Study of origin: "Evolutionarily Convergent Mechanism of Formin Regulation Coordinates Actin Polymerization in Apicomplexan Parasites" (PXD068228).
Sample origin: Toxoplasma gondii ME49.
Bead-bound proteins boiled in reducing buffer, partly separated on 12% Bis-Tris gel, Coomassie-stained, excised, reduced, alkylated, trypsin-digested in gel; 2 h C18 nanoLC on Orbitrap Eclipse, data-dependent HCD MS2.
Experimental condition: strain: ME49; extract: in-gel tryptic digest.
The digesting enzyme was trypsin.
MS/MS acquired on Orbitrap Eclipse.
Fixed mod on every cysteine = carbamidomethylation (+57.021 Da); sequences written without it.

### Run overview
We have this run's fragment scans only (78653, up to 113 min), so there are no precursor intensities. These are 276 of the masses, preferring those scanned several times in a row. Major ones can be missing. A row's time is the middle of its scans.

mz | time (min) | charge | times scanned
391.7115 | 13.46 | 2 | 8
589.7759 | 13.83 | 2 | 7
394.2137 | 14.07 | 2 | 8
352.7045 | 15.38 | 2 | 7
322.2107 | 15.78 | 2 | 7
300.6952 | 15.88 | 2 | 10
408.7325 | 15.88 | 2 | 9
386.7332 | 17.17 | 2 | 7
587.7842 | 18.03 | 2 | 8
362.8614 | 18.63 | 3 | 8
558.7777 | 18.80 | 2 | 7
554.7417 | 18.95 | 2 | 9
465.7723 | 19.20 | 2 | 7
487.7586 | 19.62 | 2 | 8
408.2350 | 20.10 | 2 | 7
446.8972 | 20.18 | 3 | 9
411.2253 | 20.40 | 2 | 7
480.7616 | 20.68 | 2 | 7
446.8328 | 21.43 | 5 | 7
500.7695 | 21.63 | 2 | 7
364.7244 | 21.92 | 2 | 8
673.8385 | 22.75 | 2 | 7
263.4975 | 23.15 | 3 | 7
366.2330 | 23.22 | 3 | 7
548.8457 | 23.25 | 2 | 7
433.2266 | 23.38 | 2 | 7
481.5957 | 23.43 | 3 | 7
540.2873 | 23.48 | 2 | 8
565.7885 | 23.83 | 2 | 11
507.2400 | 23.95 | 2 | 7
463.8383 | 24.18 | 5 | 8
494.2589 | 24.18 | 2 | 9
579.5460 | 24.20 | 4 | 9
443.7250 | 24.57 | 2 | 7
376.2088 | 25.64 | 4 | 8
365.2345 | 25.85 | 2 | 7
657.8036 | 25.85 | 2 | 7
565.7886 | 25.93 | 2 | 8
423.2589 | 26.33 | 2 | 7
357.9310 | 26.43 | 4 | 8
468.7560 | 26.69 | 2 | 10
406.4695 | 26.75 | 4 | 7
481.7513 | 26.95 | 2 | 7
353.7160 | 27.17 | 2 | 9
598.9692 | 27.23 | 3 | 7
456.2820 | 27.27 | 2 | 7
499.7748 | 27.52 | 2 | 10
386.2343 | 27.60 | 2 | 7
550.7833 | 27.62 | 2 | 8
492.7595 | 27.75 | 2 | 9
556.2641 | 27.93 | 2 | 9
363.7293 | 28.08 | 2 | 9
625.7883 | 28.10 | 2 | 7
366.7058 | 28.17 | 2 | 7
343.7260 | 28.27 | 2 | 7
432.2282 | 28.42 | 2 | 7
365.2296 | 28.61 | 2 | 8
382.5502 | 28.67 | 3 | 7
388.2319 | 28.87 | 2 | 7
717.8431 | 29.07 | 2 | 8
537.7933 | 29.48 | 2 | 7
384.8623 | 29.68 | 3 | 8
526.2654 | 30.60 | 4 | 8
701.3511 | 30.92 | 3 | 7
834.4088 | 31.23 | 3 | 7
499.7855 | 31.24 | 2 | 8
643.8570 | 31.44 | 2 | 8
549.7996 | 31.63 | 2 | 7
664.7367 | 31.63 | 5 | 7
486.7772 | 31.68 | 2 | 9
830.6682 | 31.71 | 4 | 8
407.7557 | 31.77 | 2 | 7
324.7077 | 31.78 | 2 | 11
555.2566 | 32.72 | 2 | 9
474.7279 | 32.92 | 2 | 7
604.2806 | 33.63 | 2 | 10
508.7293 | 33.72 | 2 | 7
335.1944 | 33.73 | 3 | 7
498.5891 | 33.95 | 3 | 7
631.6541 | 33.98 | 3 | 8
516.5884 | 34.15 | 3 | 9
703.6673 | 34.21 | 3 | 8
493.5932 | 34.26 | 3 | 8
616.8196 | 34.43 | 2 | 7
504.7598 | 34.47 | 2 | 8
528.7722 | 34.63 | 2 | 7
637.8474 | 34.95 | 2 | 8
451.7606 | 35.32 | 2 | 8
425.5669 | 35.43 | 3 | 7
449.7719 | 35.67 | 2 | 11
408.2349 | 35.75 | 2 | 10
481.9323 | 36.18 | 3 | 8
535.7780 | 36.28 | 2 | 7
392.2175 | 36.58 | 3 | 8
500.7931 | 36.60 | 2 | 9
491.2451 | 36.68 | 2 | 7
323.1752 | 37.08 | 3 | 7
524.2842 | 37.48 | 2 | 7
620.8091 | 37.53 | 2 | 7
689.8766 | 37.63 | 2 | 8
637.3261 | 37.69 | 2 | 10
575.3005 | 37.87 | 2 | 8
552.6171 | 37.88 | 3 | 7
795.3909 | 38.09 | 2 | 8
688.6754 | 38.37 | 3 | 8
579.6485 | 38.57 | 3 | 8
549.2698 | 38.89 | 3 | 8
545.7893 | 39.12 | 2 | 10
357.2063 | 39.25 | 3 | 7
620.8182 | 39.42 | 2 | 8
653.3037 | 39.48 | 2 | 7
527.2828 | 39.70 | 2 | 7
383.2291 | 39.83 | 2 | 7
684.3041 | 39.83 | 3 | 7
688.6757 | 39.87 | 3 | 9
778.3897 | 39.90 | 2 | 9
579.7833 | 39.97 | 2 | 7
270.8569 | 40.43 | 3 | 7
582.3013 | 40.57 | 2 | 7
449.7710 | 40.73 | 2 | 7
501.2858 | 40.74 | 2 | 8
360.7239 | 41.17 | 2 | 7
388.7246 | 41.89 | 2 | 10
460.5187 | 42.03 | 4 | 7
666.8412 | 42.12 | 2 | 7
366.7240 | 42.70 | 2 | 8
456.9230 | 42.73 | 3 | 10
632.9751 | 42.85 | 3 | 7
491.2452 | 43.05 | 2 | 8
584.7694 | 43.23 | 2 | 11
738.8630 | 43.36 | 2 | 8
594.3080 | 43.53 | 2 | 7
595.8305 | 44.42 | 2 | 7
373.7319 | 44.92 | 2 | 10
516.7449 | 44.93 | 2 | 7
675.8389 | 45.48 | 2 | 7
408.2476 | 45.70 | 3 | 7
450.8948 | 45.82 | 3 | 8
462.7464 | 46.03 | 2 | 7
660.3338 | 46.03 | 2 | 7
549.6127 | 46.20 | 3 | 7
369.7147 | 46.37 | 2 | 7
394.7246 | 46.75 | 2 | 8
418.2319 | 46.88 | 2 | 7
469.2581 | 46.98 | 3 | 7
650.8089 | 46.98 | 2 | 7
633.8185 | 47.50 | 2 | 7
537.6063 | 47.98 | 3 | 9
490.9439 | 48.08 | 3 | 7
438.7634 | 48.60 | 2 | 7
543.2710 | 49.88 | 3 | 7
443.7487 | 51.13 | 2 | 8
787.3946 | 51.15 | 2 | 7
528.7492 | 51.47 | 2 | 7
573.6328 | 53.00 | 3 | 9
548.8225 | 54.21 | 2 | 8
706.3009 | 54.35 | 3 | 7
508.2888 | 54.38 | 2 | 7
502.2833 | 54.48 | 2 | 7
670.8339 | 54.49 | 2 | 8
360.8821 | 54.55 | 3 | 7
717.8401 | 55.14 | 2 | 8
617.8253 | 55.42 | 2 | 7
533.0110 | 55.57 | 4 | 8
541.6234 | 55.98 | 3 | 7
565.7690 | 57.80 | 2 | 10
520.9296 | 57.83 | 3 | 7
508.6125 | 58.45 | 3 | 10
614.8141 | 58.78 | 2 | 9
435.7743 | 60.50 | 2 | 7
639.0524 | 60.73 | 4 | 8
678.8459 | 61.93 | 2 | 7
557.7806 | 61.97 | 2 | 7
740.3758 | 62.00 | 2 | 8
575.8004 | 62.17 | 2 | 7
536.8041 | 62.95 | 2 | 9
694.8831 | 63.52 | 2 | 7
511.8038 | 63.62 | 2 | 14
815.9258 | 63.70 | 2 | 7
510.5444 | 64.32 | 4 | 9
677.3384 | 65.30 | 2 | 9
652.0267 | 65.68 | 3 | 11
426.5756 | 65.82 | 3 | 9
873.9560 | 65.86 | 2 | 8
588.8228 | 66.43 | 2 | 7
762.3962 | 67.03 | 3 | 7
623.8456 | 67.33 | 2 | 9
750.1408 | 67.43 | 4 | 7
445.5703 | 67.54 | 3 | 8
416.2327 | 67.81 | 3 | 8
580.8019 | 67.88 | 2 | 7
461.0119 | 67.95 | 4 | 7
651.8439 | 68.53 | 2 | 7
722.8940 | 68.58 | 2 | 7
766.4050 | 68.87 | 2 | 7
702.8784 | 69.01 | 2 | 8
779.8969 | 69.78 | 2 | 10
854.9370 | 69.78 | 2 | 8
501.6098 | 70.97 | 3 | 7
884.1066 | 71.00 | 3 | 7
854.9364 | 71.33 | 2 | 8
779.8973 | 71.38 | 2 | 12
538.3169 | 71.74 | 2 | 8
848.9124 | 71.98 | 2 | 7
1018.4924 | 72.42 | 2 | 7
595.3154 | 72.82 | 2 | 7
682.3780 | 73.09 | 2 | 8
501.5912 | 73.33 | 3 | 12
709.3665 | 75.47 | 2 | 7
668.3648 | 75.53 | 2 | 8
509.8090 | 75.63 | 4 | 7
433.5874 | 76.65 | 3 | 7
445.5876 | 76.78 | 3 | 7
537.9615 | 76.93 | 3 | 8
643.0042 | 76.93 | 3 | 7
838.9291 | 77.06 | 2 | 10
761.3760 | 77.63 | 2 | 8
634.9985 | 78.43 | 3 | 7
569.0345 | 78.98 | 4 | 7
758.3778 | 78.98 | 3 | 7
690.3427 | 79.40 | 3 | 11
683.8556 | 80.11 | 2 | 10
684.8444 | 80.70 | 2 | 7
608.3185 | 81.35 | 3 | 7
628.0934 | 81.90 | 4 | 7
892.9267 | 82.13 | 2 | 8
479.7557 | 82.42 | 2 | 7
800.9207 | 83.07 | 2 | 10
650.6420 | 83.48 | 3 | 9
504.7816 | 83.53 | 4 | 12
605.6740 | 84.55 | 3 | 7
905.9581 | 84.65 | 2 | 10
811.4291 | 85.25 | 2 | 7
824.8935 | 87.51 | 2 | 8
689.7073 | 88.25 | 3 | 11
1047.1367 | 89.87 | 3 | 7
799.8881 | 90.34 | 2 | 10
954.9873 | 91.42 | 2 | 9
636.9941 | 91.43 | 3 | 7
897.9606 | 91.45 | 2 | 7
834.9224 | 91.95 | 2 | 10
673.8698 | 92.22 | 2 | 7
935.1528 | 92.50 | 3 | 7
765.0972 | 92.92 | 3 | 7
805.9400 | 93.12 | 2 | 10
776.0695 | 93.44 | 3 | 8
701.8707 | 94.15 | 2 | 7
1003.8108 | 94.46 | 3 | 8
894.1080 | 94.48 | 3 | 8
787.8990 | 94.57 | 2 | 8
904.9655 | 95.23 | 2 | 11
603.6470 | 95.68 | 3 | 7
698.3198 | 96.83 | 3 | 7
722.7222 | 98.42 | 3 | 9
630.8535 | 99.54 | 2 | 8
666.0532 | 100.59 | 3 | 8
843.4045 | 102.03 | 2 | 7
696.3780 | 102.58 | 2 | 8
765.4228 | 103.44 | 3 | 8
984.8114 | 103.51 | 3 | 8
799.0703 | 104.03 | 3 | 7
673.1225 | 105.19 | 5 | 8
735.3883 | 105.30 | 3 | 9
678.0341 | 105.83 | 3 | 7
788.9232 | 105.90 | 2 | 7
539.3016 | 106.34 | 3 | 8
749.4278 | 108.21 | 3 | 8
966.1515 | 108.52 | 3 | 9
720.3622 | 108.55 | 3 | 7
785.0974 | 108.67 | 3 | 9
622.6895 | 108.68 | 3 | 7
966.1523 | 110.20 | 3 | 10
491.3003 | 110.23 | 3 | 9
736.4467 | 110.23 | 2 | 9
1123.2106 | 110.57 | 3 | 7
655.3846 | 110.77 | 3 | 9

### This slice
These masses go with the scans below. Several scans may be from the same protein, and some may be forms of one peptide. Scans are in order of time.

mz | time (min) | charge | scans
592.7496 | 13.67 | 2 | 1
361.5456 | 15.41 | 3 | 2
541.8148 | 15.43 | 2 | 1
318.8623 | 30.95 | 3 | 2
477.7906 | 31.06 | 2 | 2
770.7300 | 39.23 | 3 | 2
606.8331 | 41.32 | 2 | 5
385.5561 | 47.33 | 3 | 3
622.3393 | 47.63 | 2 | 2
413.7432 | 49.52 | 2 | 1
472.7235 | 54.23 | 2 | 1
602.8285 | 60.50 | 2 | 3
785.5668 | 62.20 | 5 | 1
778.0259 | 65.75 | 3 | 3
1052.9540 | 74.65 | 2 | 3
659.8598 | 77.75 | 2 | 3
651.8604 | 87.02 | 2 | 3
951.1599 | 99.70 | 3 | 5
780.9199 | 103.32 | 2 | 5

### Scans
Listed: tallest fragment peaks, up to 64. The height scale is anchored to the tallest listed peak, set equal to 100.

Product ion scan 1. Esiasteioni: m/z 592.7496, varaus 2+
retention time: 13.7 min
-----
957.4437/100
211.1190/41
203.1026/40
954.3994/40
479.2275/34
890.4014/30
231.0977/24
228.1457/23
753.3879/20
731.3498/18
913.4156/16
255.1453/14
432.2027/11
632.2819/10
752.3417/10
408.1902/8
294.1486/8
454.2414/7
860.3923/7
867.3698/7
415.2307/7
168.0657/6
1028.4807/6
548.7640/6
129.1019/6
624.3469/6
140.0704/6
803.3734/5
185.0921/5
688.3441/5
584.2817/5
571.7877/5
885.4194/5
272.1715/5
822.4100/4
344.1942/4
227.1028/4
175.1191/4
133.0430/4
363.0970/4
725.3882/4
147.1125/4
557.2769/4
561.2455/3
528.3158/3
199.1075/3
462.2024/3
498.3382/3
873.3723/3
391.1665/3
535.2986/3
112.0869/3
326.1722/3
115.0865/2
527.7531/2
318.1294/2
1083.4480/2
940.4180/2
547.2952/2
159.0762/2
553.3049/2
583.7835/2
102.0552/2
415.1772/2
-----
Proposed sequence: TESDCLANM(ox)K - high, 99%
From: Transmembrane protein (TGRH88_017020, A0A7J6KC31)
Matched peaks: 147.11 (y1), 294.15 (y2), 408.19 (y3), 479.23 (y4), 752.34 (y6), 867.37 (y7), 954.40 (y8), 1083.45 (y9), 231.10 (b2), 318.13 (b3), 129.10 (y1-H2O), 344.19 (y3-CH4SO), 391.17 (y3-NH3), 415.23 (y4-CH4SO), 462.20 (y4-NH3), 528.32 (y5-CH4SO), 688.34 (y6-CH4SO), 803.37 (y7-CH4SO), 890.40 (y8-CH4SO), 203.10 (a2), 363.10 (internal SDC), 102.06 (immonium E), 133.04 (immonium C(cam))
Probable second peptide in the scan: ARPEVAECPR, 2+, precursor 592.80. Ions: 175.12 (y1), 228.15 (b2), 272.17 (y2), 432.20 (y3), 454.24 (b4), 553.30 (b5), 561.25 (y4), 624.35 (b6), 632.28 (y5), 731.35 (y6), 753.39 (b7), 860.39 (y7), 913.42 (b8), 957.44 (y8)

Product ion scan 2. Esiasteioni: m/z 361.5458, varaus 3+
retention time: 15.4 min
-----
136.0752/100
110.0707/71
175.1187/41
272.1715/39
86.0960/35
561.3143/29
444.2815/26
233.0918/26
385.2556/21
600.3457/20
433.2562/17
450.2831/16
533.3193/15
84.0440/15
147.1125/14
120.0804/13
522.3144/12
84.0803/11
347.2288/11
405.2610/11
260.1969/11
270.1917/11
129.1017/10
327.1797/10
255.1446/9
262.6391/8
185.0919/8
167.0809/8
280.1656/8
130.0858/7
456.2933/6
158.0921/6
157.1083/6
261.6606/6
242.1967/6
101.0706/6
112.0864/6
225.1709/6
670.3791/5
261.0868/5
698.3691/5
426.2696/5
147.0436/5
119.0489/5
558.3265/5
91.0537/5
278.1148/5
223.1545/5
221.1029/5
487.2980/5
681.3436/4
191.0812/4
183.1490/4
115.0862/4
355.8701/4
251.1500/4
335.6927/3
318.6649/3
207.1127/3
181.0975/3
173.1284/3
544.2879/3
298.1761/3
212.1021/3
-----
Proposed sequence: RIYQHLPR - high, 99%
From: Transmembrane protein (TGRH88_017020, A0A7J6KC31)
Matched peaks: 175.12 (y1), 272.17 (y2), 385.26 (y3), 522.31 (y4), 261.66 (y4^2), 270.19 (b2), 433.26 (b3), 561.31 (b4), 698.37 (b5), 157.11 (y1-H2O), 158.09 (y1-NH3), 255.14 (y2-NH3), 544.29 (b4-NH3), 681.34 (b5-NH3), 242.20 (a2), 405.26 (a3), 533.32 (a4), 670.38 (a5), 355.87 (precursor-NH3^3), 223.15 (internal HL-CO), 251.15 (internal HL), 84.04 (immonium Q-NH3), 86.10 (immonium L/I), 101.07 (immonium Q), 110.07 (immonium H), 112.09 (immonium R-NH3), 136.08 (immonium Y)

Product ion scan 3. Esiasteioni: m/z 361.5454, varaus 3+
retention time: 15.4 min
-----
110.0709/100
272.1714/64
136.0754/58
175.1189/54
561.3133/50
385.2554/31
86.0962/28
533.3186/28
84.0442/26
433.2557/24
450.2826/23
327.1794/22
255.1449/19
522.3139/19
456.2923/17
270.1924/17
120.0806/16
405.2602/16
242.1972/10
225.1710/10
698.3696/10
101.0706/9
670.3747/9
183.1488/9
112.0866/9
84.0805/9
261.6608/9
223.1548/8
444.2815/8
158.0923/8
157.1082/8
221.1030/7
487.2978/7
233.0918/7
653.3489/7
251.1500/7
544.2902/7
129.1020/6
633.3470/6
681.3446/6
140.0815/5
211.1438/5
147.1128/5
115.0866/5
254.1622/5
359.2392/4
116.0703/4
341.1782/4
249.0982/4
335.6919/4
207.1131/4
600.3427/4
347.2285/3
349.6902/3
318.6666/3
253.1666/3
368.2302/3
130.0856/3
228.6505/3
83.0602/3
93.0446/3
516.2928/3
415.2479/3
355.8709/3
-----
The same precursor as scan 2 and at about the same time. Recurring here: scan 2's b3, b4, b5, y1, y2, y3, y4 and y4^2.
Proposed sequence: RIYQHLPR - high, 99%
From: Transmembrane protein (TGRH88_017020, A0A7J6KC31)
Matched peaks: 175.12 (y1), 272.17 (y2), 385.26 (y3), 522.31 (y4), 261.66 (y4^2), 270.19 (b2), 433.26 (b3), 561.31 (b4), 698.37 (b5), 349.69 (b5^2), 157.11 (y1-H2O), 158.09 (y1-NH3), 254.16 (y2-H2O), 255.14 (y2-NH3), 368.23 (y3-NH3), 633.35 (y5-NH3), 253.17 (b2-NH3), 415.25 (b3-H2O), 544.29 (b4-NH3), 681.34 (b5-NH3), 341.18 (b5-NH3^2), 242.20 (a2), 405.26 (a3), 533.32 (a4), 670.37 (a5), 355.87 (precursor-NH3^3), 183.15 (internal LP-CO), 211.14 (internal LP), 223.15 (internal HL-CO), 251.15 (internal HL), 84.04 (immonium Q-NH3), 86.10 (immonium L/I), 101.07 (immonium Q), 110.07 (immonium H), 112.09 (immonium R-NH3), 136.08 (immonium Y)

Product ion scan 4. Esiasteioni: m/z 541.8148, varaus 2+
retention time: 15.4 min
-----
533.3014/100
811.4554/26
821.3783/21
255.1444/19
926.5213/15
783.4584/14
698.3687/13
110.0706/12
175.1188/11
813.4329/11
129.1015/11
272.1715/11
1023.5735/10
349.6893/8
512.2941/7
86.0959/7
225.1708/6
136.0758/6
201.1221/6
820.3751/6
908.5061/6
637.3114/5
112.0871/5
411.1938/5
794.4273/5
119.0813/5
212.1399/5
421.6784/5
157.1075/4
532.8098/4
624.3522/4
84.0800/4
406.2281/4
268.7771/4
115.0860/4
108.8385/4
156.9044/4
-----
The same neutral mass as scan 2, at another charge and at about the same time. The peaks in common include that scan's b5, y1 and y2.
Proposed sequence: RIYQHLPR - high, 99%
From: Transmembrane protein (TGRH88_017020, A0A7J6KC31)
Matched peaks: 175.12 (y1), 272.17 (y2), 813.43 (y6), 926.52 (y7), 698.37 (b5), 349.69 (b5^2), 811.46 (b6), 406.23 (b6^2), 908.51 (b7), 157.11 (y1-H2O), 255.14 (y2-NH3), 794.43 (b6-NH3), 783.46 (a6), 532.81 (precursor-H2O^2), 533.30 (precursor-NH3^2), 86.10 (immonium L/I), 110.07 (immonium H), 112.09 (immonium R-NH3), 136.08 (immonium Y)

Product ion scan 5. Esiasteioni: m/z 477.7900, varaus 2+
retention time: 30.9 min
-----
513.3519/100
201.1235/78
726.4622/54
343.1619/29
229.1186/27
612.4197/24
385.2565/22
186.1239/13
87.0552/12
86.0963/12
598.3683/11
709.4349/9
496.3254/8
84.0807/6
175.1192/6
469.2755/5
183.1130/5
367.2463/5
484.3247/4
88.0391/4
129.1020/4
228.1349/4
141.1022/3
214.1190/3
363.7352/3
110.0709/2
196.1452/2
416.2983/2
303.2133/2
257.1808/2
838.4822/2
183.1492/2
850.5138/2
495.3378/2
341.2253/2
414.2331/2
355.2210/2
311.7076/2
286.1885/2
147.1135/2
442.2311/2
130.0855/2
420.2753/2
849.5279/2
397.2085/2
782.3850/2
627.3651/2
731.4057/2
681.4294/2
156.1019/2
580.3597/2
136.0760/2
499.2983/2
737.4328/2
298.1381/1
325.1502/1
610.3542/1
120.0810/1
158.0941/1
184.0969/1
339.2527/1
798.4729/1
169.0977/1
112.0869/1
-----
Proposed sequence: DLNVPLRK - high, 99%
From: Transmembrane protein (TGRH88_017020, A0A7J6KC31)
Matched peaks: 147.11 (y1), 303.21 (y2), 416.30 (y3), 513.35 (y4), 257.18 (y4^2), 612.42 (y5), 726.46 (y6), 363.74 (y6^2), 420.28 (y7^2), 229.12 (b2), 343.16 (b3), 442.23 (b4), 129.10 (y1-H2O), 130.09 (y1-NH3), 286.19 (y2-NH3), 495.34 (y4-H2O), 496.33 (y4-NH3), 709.43 (y6-NH3), 355.22 (y6-NH3^2), 325.15 (b3-H2O), 88.04 (a1), 201.12 (a2), 414.23 (a4), 469.28 (precursor-NH3^2), 186.12 (internal NV-CO), 214.12 (internal NV), 228.13 (internal LN), 367.25 (internal PLR), 84.08 (immonium K-NH3), 86.10 (immonium L/I), 87.06 (immonium N), 112.09 (immonium R-NH3)

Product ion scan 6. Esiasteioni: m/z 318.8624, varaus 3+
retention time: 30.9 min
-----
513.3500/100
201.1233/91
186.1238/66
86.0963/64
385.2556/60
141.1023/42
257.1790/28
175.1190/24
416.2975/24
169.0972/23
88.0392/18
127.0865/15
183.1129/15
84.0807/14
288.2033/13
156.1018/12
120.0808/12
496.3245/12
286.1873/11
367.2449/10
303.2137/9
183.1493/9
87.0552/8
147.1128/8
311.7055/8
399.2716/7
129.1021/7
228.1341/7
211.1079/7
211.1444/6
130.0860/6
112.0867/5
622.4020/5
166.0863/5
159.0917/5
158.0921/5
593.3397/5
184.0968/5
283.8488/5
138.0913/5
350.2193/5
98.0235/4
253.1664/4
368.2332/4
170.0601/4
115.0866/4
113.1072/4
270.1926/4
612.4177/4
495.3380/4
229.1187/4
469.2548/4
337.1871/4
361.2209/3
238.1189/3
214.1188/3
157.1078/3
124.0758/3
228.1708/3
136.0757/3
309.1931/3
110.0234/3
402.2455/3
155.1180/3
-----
Same neutral mass as scan 5, in a different charge state and at about the same time. Recurring here: scan 5's b2, y1, y2, y3, y4, y4^2 and y5.
Proposed sequence: DLNVPLRK - high, 99%
From: Transmembrane protein (TGRH88_017020, A0A7J6KC31)
Matched peaks: 147.11 (y1), 303.21 (y2), 416.30 (y3), 513.35 (y4), 257.18 (y4^2), 612.42 (y5), 229.12 (b2), 129.10 (y1-H2O), 130.09 (y1-NH3), 286.19 (y2-NH3), 399.27 (y3-NH3), 495.34 (y4-H2O), 496.32 (y4-NH3), 211.11 (b2-H2O), 88.04 (a1), 201.12 (a2), 183.15 (internal PL-CO), 186.12 (internal NV-CO), 211.14 (internal PL), 214.12 (internal NV), 228.13 (internal LN), 270.19 (internal LR), 367.24 (internal PLR), 84.08 (immonium K-NH3), 86.10 (immonium L/I), 87.06 (immonium N), 112.09 (immonium R-NH3)

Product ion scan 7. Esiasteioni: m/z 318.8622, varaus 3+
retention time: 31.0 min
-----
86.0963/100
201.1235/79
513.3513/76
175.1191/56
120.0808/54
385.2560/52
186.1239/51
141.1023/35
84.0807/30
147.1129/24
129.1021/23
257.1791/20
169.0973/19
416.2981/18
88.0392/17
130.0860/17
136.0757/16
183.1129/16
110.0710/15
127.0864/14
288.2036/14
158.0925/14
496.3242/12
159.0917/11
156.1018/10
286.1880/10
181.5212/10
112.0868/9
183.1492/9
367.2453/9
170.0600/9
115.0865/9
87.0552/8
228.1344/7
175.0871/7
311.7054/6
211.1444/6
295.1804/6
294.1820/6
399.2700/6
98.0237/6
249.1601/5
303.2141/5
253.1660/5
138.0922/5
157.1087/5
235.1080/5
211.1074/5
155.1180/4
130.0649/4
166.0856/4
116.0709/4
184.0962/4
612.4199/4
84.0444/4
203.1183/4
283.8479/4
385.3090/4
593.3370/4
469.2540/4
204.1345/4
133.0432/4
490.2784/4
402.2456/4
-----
The same precursor as scan 6 and at about the same time. Recurring here: that scan's y1, y2, y3, y4, y4^2 and y5.
Proposed sequence: DLNVPLRK - high, 99%
From: Transmembrane protein (TGRH88_017020, A0A7J6KC31)
Matched peaks: 147.11 (y1), 303.21 (y2), 416.30 (y3), 513.35 (y4), 257.18 (y4^2), 612.42 (y5), 129.10 (y1-H2O), 130.09 (y1-NH3), 286.19 (y2-NH3), 399.27 (y3-NH3), 496.32 (y4-NH3), 211.11 (b2-H2O), 88.04 (a1), 201.12 (a2), 367.25 (internal PLR), 84.08 (immonium K-NH3), 86.10 (immonium L/I), 87.06 (immonium N), 112.09 (immonium R-NH3)

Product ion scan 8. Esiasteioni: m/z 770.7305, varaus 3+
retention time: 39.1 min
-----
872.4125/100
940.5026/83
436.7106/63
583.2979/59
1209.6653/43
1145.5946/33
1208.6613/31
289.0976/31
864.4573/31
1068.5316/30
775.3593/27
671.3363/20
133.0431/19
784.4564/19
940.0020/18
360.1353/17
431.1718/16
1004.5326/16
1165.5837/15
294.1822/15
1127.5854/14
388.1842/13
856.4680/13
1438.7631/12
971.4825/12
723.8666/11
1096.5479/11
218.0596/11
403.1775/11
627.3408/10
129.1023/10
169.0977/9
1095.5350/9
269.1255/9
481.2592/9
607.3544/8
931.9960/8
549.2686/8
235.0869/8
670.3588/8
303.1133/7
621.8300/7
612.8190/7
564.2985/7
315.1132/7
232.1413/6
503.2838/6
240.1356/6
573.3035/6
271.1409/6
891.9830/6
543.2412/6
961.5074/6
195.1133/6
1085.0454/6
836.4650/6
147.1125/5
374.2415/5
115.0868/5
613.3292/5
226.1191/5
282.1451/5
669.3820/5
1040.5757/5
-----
Proposed sequence: KIEHVQEPPSPPVPPESTEGR - high, 99%
From: Transmembrane protein (TGRH88_017020, A0A7J6KC31)
Matched peaks: 232.14 (y2), 549.27 (y5), 775.36 (y7), 388.18 (y7^2), 872.41 (y8), 436.71 (y8^2), 971.48 (y9), 1068.53 (y10), 1165.58 (y11), 583.30 (y11^2), 723.87 (y14^2), 607.35 (b5), 864.46 (b7), 961.51 (b8), 481.26 (b8^2), 1145.59 (b10), 573.30 (b10^2), 621.83 (b11^2), 670.36 (b12^2), 1438.76 (b13), 1127.59 (b10-H2O), 564.30 (b10-H2O^2), 612.82 (b11-H2O^2), 836.47 (a7), 195.11 (internal PP), 282.15 (internal PPS), 294.18 (internal PPV)

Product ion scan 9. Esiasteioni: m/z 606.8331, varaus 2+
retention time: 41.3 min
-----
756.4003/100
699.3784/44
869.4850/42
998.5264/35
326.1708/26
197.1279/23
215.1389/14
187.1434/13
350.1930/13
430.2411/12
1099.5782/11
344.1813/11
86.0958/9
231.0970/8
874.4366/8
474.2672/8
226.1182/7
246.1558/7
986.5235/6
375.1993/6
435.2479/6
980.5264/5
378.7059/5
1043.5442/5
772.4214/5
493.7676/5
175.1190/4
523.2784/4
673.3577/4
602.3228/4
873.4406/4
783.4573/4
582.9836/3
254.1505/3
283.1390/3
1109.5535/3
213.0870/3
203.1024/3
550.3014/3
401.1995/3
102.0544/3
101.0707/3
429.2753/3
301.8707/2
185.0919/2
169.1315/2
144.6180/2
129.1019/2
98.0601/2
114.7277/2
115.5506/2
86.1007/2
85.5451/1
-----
Proposed sequence: LTELGPQVEAR - high, 99%
From: Transmembrane protein (TGRH88_017020, A0A7J6KC31)
Matched peaks: 175.12 (y1), 246.16 (y2), 375.20 (y3), 474.27 (y4), 602.32 (y5), 699.38 (y6), 350.19 (y6^2), 756.40 (y7), 378.71 (y7^2), 869.49 (y8), 435.25 (y8^2), 998.53 (y9), 1099.58 (y10), 215.14 (b2), 344.18 (b3), 197.13 (b2-H2O), 326.17 (b3-H2O), 187.14 (a2), 203.10 (internal TE-CO), 213.09 (internal TE-H2O), 226.12 (internal PQ), 231.10 (internal TE), 283.14 (internal GPQ), 86.10 (immonium L/I), 101.07 (immonium Q), 102.05 (immonium E)

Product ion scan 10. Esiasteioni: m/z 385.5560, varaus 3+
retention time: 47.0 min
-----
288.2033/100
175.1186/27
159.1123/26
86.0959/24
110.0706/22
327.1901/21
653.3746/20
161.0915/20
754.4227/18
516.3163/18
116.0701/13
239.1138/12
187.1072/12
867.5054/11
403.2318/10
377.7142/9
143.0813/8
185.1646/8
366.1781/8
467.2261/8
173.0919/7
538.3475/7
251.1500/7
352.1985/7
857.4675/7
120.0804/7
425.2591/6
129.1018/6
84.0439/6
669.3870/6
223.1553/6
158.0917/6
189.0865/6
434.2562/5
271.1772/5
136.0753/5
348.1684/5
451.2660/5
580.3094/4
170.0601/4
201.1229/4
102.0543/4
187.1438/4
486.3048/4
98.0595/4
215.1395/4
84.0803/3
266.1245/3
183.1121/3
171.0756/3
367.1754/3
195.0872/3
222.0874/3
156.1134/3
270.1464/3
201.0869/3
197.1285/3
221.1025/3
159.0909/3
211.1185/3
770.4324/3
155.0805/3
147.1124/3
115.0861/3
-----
Proposed sequence: TSVLTHIDLR - low, 50%; else TSVLTHIDIR - low, 50%
From: Transmembrane protein (TGRH88_017020, A0A7J6KC31)
Matched peaks (first sequence): 175.12 (y1), 288.20 (y2), 403.23 (y3), 516.32 (y4), 653.37 (y5), 327.19 (y5^2), 754.42 (y6), 377.71 (y6^2), 867.51 (y7), 434.26 (y7^2), 189.09 (b2), 158.09 (y1-NH3), 271.18 (y2-NH3), 171.08 (b2-H2O), 270.15 (b3-H2O), 161.09 (a2), 159.11 (internal SV-CO), 187.11 (internal SV), 187.14 (internal LT-CO), 197.13 (internal LT-H2O), 211.12 (internal TH-CO), 215.14 (internal LT), 221.10 (internal TH-H2O), 223.16 (internal HI-CO), 239.11 (internal TH), 251.15 (internal HI), 352.20 (internal LTH), 366.18 (internal HID), 451.27 (internal VLTH), 467.23 (internal THID), 86.10 (immonium L/I), 110.07 (immonium H)

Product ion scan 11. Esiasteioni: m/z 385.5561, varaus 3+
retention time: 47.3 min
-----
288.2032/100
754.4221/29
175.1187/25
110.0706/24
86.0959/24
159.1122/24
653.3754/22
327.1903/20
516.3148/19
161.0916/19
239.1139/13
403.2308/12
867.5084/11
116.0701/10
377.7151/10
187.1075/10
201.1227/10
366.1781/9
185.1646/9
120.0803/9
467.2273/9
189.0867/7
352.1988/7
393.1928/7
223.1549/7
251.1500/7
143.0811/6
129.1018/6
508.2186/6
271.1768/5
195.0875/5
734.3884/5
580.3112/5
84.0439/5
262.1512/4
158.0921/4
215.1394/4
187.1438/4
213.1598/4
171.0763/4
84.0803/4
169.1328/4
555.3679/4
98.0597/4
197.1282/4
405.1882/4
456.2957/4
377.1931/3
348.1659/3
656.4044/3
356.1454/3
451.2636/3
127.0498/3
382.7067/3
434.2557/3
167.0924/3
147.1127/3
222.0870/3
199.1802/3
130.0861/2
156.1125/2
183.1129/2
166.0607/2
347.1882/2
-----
Proposed sequence: TSVLTHIDLR - low, 50%; else TSVLTHIDIR - low, 50%
From: Transmembrane protein (TGRH88_017020, A0A7J6KC31)
Matched peaks (first sequence): 175.12 (y1), 288.20 (y2), 403.23 (y3), 516.31 (y4), 653.38 (y5), 327.19 (y5^2), 754.42 (y6), 377.72 (y6^2), 867.51 (y7), 434.26 (y7^2), 189.09 (b2), 158.09 (y1-NH3), 271.18 (y2-NH3), 171.08 (b2-H2O), 161.09 (a2), 159.11 (internal SV-CO), 185.16 (internal VL-CO), 187.11 (internal SV), 187.14 (internal LT-CO), 197.13 (internal LT-H2O), 213.16 (internal VL), 215.14 (internal LT), 223.15 (internal HI-CO), 239.11 (internal TH), 251.15 (internal HI), 352.20 (internal LTH), 366.18 (internal HID), 451.26 (internal VLTH), 467.23 (internal THID), 86.10 (immonium L/I), 110.07 (immonium H)

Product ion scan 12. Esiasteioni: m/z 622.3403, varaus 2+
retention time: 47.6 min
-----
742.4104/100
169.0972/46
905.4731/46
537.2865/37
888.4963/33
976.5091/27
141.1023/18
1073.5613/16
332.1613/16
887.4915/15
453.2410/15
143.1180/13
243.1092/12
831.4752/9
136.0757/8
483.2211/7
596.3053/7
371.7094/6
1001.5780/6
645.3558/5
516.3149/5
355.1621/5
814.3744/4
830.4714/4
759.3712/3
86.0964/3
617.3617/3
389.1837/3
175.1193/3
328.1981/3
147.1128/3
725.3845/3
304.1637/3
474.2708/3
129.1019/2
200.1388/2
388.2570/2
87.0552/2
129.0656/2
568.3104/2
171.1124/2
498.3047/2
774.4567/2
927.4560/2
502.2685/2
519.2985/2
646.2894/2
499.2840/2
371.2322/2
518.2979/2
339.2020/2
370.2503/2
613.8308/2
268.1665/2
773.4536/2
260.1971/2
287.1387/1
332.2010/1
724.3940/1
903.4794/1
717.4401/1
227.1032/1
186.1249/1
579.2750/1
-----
Proposed sequence: GIPAYPEQQLK - high, 99%
From: Transmembrane protein (TGRH88_017020, A0A7J6KC31)
Matched peaks: 147.11 (y1), 260.20 (y2), 388.26 (y3), 516.31 (y4), 645.36 (y5), 742.41 (y6), 371.71 (y6^2), 905.47 (y7), 453.24 (y7^2), 976.51 (y8), 1073.56 (y9), 537.29 (y9^2), 171.11 (b2), 268.17 (b3), 339.20 (b4), 502.27 (b5), 129.10 (y1-H2O), 371.23 (y3-NH3), 498.30 (y4-H2O), 499.28 (y4-NH3), 724.39 (y6-H2O), 725.38 (y6-NH3), 143.12 (a2), 474.27 (a5), 613.83 (precursor-NH3^2), 141.10 (internal PA-CO), 169.10 (internal PA), 227.10 (internal PE), 332.16 (internal PAY), 355.16 (internal PEQ), 483.22 (internal PEQQ), 596.31 (internal PEQQL), 86.10 (immonium L/I), 136.08 (immonium Y)

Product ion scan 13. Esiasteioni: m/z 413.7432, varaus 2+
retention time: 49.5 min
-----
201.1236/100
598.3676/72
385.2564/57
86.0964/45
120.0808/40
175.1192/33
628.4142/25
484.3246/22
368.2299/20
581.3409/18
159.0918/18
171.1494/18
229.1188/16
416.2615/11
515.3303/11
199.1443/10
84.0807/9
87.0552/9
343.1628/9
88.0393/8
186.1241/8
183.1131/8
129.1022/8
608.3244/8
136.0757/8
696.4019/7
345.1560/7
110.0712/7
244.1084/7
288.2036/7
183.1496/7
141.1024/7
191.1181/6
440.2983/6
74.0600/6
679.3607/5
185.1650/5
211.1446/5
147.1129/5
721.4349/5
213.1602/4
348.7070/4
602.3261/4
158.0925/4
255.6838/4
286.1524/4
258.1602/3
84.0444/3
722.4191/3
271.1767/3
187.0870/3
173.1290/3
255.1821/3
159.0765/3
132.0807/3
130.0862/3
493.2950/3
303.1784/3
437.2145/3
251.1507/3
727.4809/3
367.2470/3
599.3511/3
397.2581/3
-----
Compared with scan 7, the neutral mass is about 128.09 Da lighter. Moved by the same mass: scan 7's y2 to 175.12 (y1 here), y3 to 288.20 (y2 here), y4 to 385.26 (y3 here), y5 to 484.32 (y4 here).
Proposed sequence: DLNVPLR - high, 99%
From: Transmembrane protein (TGRH88_017020, A0A7J6KC31)
Matched peaks: 175.12 (y1), 288.20 (y2), 385.26 (y3), 484.32 (y4), 598.37 (y5), 229.12 (b2), 343.16 (b3), 158.09 (y1-NH3), 271.18 (y2-NH3), 367.25 (y3-H2O), 368.23 (y3-NH3), 581.34 (y5-NH3), 88.04 (a1), 201.12 (a2), 183.15 (internal PL-CO), 211.14 (internal PL), 86.10 (immonium L/I), 87.06 (immonium N)

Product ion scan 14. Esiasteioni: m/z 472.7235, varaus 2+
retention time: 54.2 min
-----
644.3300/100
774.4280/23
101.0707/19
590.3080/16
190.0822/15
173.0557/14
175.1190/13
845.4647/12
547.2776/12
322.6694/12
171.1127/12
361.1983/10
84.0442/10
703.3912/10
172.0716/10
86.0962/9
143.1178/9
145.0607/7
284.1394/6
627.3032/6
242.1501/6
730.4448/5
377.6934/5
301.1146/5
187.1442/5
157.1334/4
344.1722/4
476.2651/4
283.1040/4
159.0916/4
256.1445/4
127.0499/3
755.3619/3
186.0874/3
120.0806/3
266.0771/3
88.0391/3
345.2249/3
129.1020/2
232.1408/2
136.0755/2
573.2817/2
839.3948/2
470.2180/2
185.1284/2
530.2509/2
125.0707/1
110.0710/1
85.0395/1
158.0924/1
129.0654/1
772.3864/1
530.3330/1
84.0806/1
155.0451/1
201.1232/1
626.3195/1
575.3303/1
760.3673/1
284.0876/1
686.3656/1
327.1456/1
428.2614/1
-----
Proposed sequence: DGQPWWR - high, 99%
From: Transmembrane protein (TGRH88_017020, A0A7J6KC31)
Matched peaks: 175.12 (y1), 361.20 (y2), 547.28 (y3), 644.33 (y4), 322.67 (y4^2), 772.39 (y5), 173.06 (b2), 301.11 (b3), 158.09 (y1-NH3), 344.17 (y2-NH3), 530.25 (y3-NH3), 626.32 (y4-H2O), 627.30 (y4-NH3), 755.36 (y5-NH3), 155.05 (b2-H2O), 283.10 (b3-H2O), 284.09 (b3-NH3), 88.04 (a1), 145.06 (a2), 186.09 (internal GQ), 256.14 (internal PW-CO), 284.14 (internal PW), 470.22 (internal PWW), 84.04 (immonium Q-NH3), 101.07 (immonium Q), 159.09 (immonium W)

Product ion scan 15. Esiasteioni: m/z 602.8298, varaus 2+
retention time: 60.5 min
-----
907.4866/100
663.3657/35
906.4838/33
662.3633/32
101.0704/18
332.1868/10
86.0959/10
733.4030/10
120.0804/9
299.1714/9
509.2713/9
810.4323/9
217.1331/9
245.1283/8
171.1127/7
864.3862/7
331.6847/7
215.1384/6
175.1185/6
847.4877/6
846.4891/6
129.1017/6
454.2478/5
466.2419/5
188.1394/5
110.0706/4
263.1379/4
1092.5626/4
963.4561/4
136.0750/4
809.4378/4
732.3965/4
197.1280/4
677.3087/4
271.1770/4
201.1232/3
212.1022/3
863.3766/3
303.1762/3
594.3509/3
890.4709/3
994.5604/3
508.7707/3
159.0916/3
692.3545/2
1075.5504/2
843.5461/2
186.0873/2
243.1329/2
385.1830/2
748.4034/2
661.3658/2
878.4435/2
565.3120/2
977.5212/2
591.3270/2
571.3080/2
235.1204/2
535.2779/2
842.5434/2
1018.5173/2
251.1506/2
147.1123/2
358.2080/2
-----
Proposed sequence: LGQPFPVYAGR - high, 99%
From: Transmembrane protein (TGRH88_017020, A0A7J6KC31)
Matched peaks: 175.12 (y1), 303.18 (y3), 466.24 (y4), 565.31 (y5), 662.36 (y6), 331.68 (y6^2), 809.44 (y7), 906.48 (y8), 171.11 (b2), 299.17 (b3), 271.18 (a3), 86.10 (immonium L/I), 101.07 (immonium Q), 120.08 (immonium F), 136.08 (immonium Y)

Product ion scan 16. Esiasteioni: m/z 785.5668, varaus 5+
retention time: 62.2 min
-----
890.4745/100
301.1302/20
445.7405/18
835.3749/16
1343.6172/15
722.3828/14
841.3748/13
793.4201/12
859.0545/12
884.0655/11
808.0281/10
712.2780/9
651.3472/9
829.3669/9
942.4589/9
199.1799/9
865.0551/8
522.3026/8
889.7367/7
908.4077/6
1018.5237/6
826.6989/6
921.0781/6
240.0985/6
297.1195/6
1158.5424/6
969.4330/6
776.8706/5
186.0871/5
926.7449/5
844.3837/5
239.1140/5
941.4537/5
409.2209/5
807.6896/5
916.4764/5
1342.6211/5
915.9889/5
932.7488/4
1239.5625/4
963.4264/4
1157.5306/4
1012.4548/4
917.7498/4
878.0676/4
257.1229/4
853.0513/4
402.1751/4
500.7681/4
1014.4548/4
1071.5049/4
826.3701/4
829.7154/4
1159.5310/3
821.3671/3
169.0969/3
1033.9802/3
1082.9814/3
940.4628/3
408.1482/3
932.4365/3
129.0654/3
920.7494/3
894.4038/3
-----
Proposed sequence: YHTM(ox)YPPTGLATHEAEPDHAANTAGQQQPAAELFSR - high, 99%
From: Transmembrane protein (TGRH88_017020, A0A7J6KC31)
Matched peaks: 409.22 (y3), 522.30 (y4), 651.35 (y5), 722.38 (y6), 793.42 (y7), 890.47 (y8), 445.74 (y8^2), 1018.52 (y9), 1071.50 (y31^3), 301.13 (b2), 402.18 (b3), 712.28 (b5), 908.41 (b16^2), 1014.45 (b18^2), 1082.98 (b19^2), 807.69 (b22^3), 841.37 (b23^3), 865.06 (b24^3), 884.07 (b25^3), 926.74 (b26^3), 969.43 (b27^3), 500.77 (y9-H2O^2), 940.46 (y18-NH3^2), 1159.53 (b10-H2O), 129.07 (internal AG), 169.10 (internal PA), 186.09 (internal AN), 239.11 (internal HT), 257.12 (internal QQ), 808.03 (b22^3 13C)

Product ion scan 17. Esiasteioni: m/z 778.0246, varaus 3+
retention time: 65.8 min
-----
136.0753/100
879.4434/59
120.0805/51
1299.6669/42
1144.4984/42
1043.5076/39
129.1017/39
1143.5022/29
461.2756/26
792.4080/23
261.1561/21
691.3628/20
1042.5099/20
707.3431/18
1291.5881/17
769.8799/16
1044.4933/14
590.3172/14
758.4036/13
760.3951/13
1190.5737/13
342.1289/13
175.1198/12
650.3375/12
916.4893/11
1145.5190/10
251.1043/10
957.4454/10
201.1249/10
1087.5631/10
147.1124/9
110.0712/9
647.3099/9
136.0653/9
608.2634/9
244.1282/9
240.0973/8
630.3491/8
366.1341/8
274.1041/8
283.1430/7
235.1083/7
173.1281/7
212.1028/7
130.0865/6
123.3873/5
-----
Proposed sequence: VKGSGYDYSADFYSTTESLNK - high, 99%
From: Transmembrane protein (TGRH88_017020, A0A7J6KC31)
Matched peaks: 147.11 (y1), 261.16 (y2), 461.28 (y4), 590.32 (y5), 691.36 (y6), 792.41 (y7), 879.44 (y8), 1042.51 (y9), 707.34 (b7), 957.45 (b9), 1143.50 (b11), 129.10 (y1-H2O), 130.09 (y1-NH3), 244.13 (y2-NH3), 173.13 (internal SL-CO), 201.12 (internal SL), 251.10 (internal YS), 274.10 (internal SAD), 366.13 (internal DYS), 120.08 (immonium F), 136.08 (immonium Y)

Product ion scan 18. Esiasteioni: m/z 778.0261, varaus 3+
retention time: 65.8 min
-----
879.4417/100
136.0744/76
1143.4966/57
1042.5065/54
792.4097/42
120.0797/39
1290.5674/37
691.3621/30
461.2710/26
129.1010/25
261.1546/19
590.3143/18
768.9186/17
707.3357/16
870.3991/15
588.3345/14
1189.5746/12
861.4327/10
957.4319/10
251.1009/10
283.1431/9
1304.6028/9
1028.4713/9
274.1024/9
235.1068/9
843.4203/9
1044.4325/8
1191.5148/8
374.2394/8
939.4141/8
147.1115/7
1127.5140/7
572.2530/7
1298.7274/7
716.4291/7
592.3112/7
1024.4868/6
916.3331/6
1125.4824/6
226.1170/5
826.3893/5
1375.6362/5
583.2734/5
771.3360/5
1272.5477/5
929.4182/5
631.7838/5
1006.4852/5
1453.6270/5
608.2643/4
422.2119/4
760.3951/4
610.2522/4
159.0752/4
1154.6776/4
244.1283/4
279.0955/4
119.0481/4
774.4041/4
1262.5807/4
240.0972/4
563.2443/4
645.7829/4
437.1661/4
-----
Same precursor as scan 17 and at about the same time. Shared peaks include scan 17's y1, y2, y4, y5, y6, y7, y8 and y9.
Proposed sequence: VKGSGYDYSADFYSTTESLNK - high, 99%
From: Transmembrane protein (TGRH88_017020, A0A7J6KC31)
Matched peaks: 147.11 (y1), 261.15 (y2), 374.24 (y3), 461.27 (y4), 590.31 (y5), 691.36 (y6), 792.41 (y7), 879.44 (y8), 1042.51 (y9), 1189.57 (y10), 1304.60 (y11), 1375.64 (y12), 592.31 (b6), 707.34 (b7), 870.40 (b8), 957.43 (b9), 1028.47 (b10), 1143.50 (b11), 572.25 (b11^2), 1290.57 (b12), 645.78 (b12^2), 1453.63 (b13), 129.10 (y1-H2O), 244.13 (y2-NH3), 774.40 (y7-H2O), 861.43 (y8-H2O), 1024.49 (y9-H2O), 1044.43 (y19-NH3^2), 939.41 (b9-H2O), 1125.48 (b11-H2O), 563.24 (b11-H2O^2), 1272.55 (b12-H2O), 159.08 (internal SA), 251.10 (internal YS), 274.10 (internal SAD), 279.10 (internal YD), 437.17 (internal DYSA), 120.08 (immonium F), 136.07 (immonium Y)

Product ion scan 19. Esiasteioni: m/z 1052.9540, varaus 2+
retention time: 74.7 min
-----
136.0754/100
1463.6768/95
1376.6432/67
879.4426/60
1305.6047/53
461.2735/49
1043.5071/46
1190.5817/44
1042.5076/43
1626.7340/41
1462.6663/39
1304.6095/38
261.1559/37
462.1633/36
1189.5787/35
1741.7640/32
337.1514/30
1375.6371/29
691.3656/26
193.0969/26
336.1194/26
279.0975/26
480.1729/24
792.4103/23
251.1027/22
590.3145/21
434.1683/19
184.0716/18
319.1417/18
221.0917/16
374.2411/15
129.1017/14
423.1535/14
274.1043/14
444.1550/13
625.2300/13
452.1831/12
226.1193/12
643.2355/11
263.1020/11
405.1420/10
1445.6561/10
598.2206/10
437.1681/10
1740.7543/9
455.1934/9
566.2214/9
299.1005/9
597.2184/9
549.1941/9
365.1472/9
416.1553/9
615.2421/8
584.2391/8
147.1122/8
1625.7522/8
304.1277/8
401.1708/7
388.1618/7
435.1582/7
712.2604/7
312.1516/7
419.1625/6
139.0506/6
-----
Relative to scan 17, this peptide measures about 227.16 Da lighter. The peaks in common include scan 17's y1, y2, y4, y5, y6, y7, y8 and y9. Shifted by that mass: that scan's b7 to 480.17 (b5 here).
Proposed sequence: GSGYDYSADFYSTTESLNK - high, 99%
From: Transmembrane protein (TGRH88_017020, A0A7J6KC31)
Matched peaks: 147.11 (y1), 261.16 (y2), 374.24 (y3), 461.27 (y4), 590.31 (y5), 691.37 (y6), 792.41 (y7), 879.44 (y8), 1042.51 (y9), 1189.58 (y10), 1304.61 (y11), 1375.64 (y12), 1462.67 (y13), 1625.75 (y14), 1740.75 (y15), 365.15 (b4), 480.17 (b5), 643.24 (b6), 129.10 (y1-H2O), 1445.66 (y13-NH3), 184.07 (b3-H2O), 462.16 (b5-H2O), 625.23 (b6-H2O), 712.26 (b7-H2O), 337.15 (a4), 615.24 (a6), 193.10 (internal GY-CO), 221.09 (internal GY), 251.10 (internal YS), 263.10 (internal DF), 274.10 (internal SAD), 279.10 (internal YD), 336.12 (internal GYD), 423.15 (internal SGYD), 437.17 (internal DYSA), 136.08 (immonium Y), 1043.51 (y9 13C), 1190.58 (y10 13C), 1305.60 (y11 13C)

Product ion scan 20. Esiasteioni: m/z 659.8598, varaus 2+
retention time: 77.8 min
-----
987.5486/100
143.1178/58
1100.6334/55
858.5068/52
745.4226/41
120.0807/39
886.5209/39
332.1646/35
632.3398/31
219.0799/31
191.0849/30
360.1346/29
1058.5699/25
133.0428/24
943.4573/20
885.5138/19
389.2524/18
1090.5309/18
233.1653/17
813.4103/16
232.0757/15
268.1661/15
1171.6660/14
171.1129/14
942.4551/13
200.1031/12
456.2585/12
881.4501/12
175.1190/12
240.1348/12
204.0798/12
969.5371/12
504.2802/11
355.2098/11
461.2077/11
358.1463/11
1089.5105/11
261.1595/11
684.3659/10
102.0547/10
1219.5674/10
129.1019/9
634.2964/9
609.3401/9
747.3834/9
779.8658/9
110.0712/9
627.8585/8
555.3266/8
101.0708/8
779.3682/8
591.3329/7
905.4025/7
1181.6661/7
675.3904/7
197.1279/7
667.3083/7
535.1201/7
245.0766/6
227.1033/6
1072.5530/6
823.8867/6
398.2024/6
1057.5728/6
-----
Proposed sequence: M(ox)AIELLQDTLR - fairly high, 90%
From: Transmembrane protein (TGRH88_017020, A0A7J6KC31)
Matched peaks: 175.12 (y1), 389.25 (y3), 504.28 (y4), 632.34 (y5), 745.42 (y6), 858.51 (y7), 987.55 (y8), 1100.63 (y9), 1171.67 (y10), 219.08 (b2), 332.16 (b3), 461.21 (b4), 969.54 (y8-H2O), 268.17 (b3-CH4SO), 191.08 (a2), 627.86 (precursor-CH4SO^2), 101.07 (immonium Q), 102.05 (immonium E)
Probable second peptide in the scan: AVCAQLDEFEEEVTHAK, 3+, precursor 659.31. Ions: 171.11 (b2), 355.21 (y3), 456.26 (y4), 555.33 (y5), 684.37 (y6), 813.41 (y7), 942.46 (y8)

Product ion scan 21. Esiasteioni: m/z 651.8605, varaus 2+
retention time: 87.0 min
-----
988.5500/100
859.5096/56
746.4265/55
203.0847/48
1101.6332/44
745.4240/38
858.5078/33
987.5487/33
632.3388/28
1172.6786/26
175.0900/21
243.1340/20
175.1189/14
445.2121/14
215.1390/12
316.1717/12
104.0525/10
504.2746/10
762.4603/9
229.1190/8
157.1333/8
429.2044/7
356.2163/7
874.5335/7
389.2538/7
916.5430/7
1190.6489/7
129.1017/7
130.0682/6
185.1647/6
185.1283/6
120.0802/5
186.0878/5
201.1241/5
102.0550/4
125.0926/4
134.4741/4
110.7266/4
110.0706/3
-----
Relative to scan 20, the neutral mass is about 16.00 Da lighter. Shared peaks include that scan's y1, y3, y4, y5, y6, y7 and y8. Shifted by that mass: that scan's b2 to 203.08, b3 to 316.17, b4 to 445.21.
Proposed sequence: MAIELLQDTLR - high, 99%
From: Transmembrane protein (TGRH88_017020, A0A7J6KC31)
Matched peaks: 175.12 (y1), 389.25 (y3), 504.27 (y4), 632.34 (y5), 745.42 (y6), 858.51 (y7), 987.55 (y8), 203.08 (b2), 316.17 (b3), 445.21 (b4), 175.09 (a2), 356.22 (internal IEL), 102.06 (immonium E), 104.05 (immonium M)

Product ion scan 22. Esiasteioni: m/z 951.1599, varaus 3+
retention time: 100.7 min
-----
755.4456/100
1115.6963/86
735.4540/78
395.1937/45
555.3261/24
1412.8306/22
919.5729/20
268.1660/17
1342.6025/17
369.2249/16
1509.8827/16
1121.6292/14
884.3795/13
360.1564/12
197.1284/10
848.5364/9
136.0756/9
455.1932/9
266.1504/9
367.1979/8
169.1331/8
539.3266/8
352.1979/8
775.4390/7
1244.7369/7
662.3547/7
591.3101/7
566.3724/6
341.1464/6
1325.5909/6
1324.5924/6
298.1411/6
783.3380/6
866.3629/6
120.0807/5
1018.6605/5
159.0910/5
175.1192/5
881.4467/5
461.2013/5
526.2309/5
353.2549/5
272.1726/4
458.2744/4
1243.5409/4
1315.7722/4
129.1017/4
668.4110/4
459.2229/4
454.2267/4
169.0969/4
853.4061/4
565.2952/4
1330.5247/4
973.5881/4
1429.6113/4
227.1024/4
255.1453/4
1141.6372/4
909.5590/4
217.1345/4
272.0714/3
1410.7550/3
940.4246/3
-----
Proposed sequence: YYQAQETPFDVPPAEPVAIPVAVPPR - high, 99%
From: Transmembrane protein (TGRH88_017020, A0A7J6KC31)
Matched peaks: 175.12 (y1), 272.17 (y2), 369.22 (y3), 539.33 (y5), 735.45 (y7), 848.54 (y8), 919.57 (y9), 1115.70 (y11), 1244.74 (y12), 1315.77 (y13), 1412.83 (y14), 1509.88 (y15), 755.45 (y15^2), 455.19 (b3), 526.23 (b4), 783.34 (b6), 884.38 (b7), 1243.54 (b10), 1342.60 (b11), 255.15 (y2-NH3), 352.20 (y3-NH3), 866.36 (b7-H2O), 1324.59 (b11-H2O), 169.10 (internal PA), 169.13 (internal VP-CO), 197.13 (internal VP), 227.10 (internal EP), 266.15 (internal PPA), 268.17 (internal PVA), 298.14 (internal PAE), 360.16 (internal PFD), 395.19 (internal PPAE), 459.22 (internal PFDV), 461.20 (internal TPFD), 565.30 (internal PAEPVA), 120.08 (immonium F), 136.08 (immonium Y), 1325.59 (b11-H2O 13C)

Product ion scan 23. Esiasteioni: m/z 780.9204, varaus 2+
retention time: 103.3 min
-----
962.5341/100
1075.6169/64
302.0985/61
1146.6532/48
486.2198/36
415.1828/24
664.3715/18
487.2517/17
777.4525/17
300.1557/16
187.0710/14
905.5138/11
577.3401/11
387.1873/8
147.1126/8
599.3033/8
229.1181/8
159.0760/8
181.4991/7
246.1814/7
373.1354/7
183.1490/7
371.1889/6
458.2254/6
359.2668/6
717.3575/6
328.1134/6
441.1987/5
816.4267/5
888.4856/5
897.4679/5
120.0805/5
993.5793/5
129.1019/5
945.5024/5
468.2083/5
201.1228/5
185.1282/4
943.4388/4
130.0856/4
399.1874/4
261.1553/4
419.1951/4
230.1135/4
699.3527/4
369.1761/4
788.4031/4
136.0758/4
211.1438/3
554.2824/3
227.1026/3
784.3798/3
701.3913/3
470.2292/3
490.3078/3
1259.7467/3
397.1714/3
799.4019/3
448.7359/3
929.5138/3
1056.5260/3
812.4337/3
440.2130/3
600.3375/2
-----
Proposed sequence: DADLALGQLSSMLVK - high, 99%
From: Transmembrane protein (TGRH88_017020, A0A7J6KC31)
Matched peaks: 147.11 (y1), 246.18 (y2), 359.27 (y3), 490.31 (y4), 577.34 (y5), 664.37 (y6), 777.45 (y7), 905.51 (y8), 962.53 (y9), 1075.62 (y10), 1146.65 (y11), 1259.75 (y12), 187.07 (b2), 302.10 (b3), 415.18 (b4), 486.22 (b5), 599.30 (b6), 784.38 (b8), 897.47 (b9), 129.10 (y1-H2O), 130.09 (y1-NH3), 888.49 (y8-NH3), 945.50 (y9-NH3), 397.17 (b4-H2O), 468.21 (b5-H2O), 159.08 (a2), 387.19 (a4), 458.23 (a5), 185.13 (internal LA), 201.12 (internal LS), 229.12 (internal DL), 300.16 (internal ADL), 419.20 (internal LSSM)

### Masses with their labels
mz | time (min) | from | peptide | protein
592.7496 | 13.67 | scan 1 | TESDCLANM(ox)K | Transmembrane protein (A0A7J6KC31)
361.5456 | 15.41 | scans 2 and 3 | RIYQHLPR | Transmembrane protein (A0A7J6KC31)
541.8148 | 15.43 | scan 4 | RIYQHLPR | Transmembrane protein (A0A7J6KC31)
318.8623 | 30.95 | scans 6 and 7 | DLNVPLRK | Transmembrane protein (A0A7J6KC31)
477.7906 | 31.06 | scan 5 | DLNVPLRK | Transmembrane protein (A0A7J6KC31)
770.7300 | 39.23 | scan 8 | KIEHVQEPPSPPVPPESTEGR | Transmembrane protein (A0A7J6KC31)
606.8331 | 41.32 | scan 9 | LTELGPQVEAR | Transmembrane protein (A0A7J6KC31)
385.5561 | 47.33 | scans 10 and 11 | TSVLTHIDLR (I or L uncertain) | Transmembrane protein (A0A7J6KC31)
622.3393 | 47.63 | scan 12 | GIPAYPEQQLK | Transmembrane protein (A0A7J6KC31)
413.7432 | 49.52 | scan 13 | DLNVPLR | Transmembrane protein (A0A7J6KC31)
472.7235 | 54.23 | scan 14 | DGQPWWR | Transmembrane protein (A0A7J6KC31)
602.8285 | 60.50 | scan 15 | LGQPFPVYAGR | Transmembrane protein (A0A7J6KC31)
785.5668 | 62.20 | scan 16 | YHTM(ox)YPPTGLATHEAEPDHAANTAGQQQPAAELFSR | Transmembrane protein (A0A7J6KC31)
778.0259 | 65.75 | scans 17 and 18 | VKGSGYDYSADFYSTTESLNK | Transmembrane protein (A0A7J6KC31)
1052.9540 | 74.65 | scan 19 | GSGYDYSADFYSTTESLNK | Transmembrane protein (A0A7J6KC31)
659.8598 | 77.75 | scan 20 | M(ox)AIELLQDTLR | Transmembrane protein (A0A7J6KC31)
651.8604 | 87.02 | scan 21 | MAIELLQDTLR | Transmembrane protein (A0A7J6KC31)
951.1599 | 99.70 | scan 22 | YYQAQETPFDVPPAEPVAIPVAVPPR | Transmembrane protein (A0A7J6KC31)
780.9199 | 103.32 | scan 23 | DADLALGQLSSMLVK | Transmembrane protein (A0A7J6KC31)

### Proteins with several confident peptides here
- Scans 1, 2, 3, 4, 5, 6, 7, 8, 9, 10, 11, 12, 13, 14, 15, 16, 17, 18, 19, 20, 21, 22 and 23: 16 peptides of Transmembrane protein (TGRH88_017020, A0A7J6KC31). These scans cover residues 120-166, 176-250, 258-279, 332-342, 358-365, 379-388, 398-405, 444-453 and 455-469 of its 738 residues.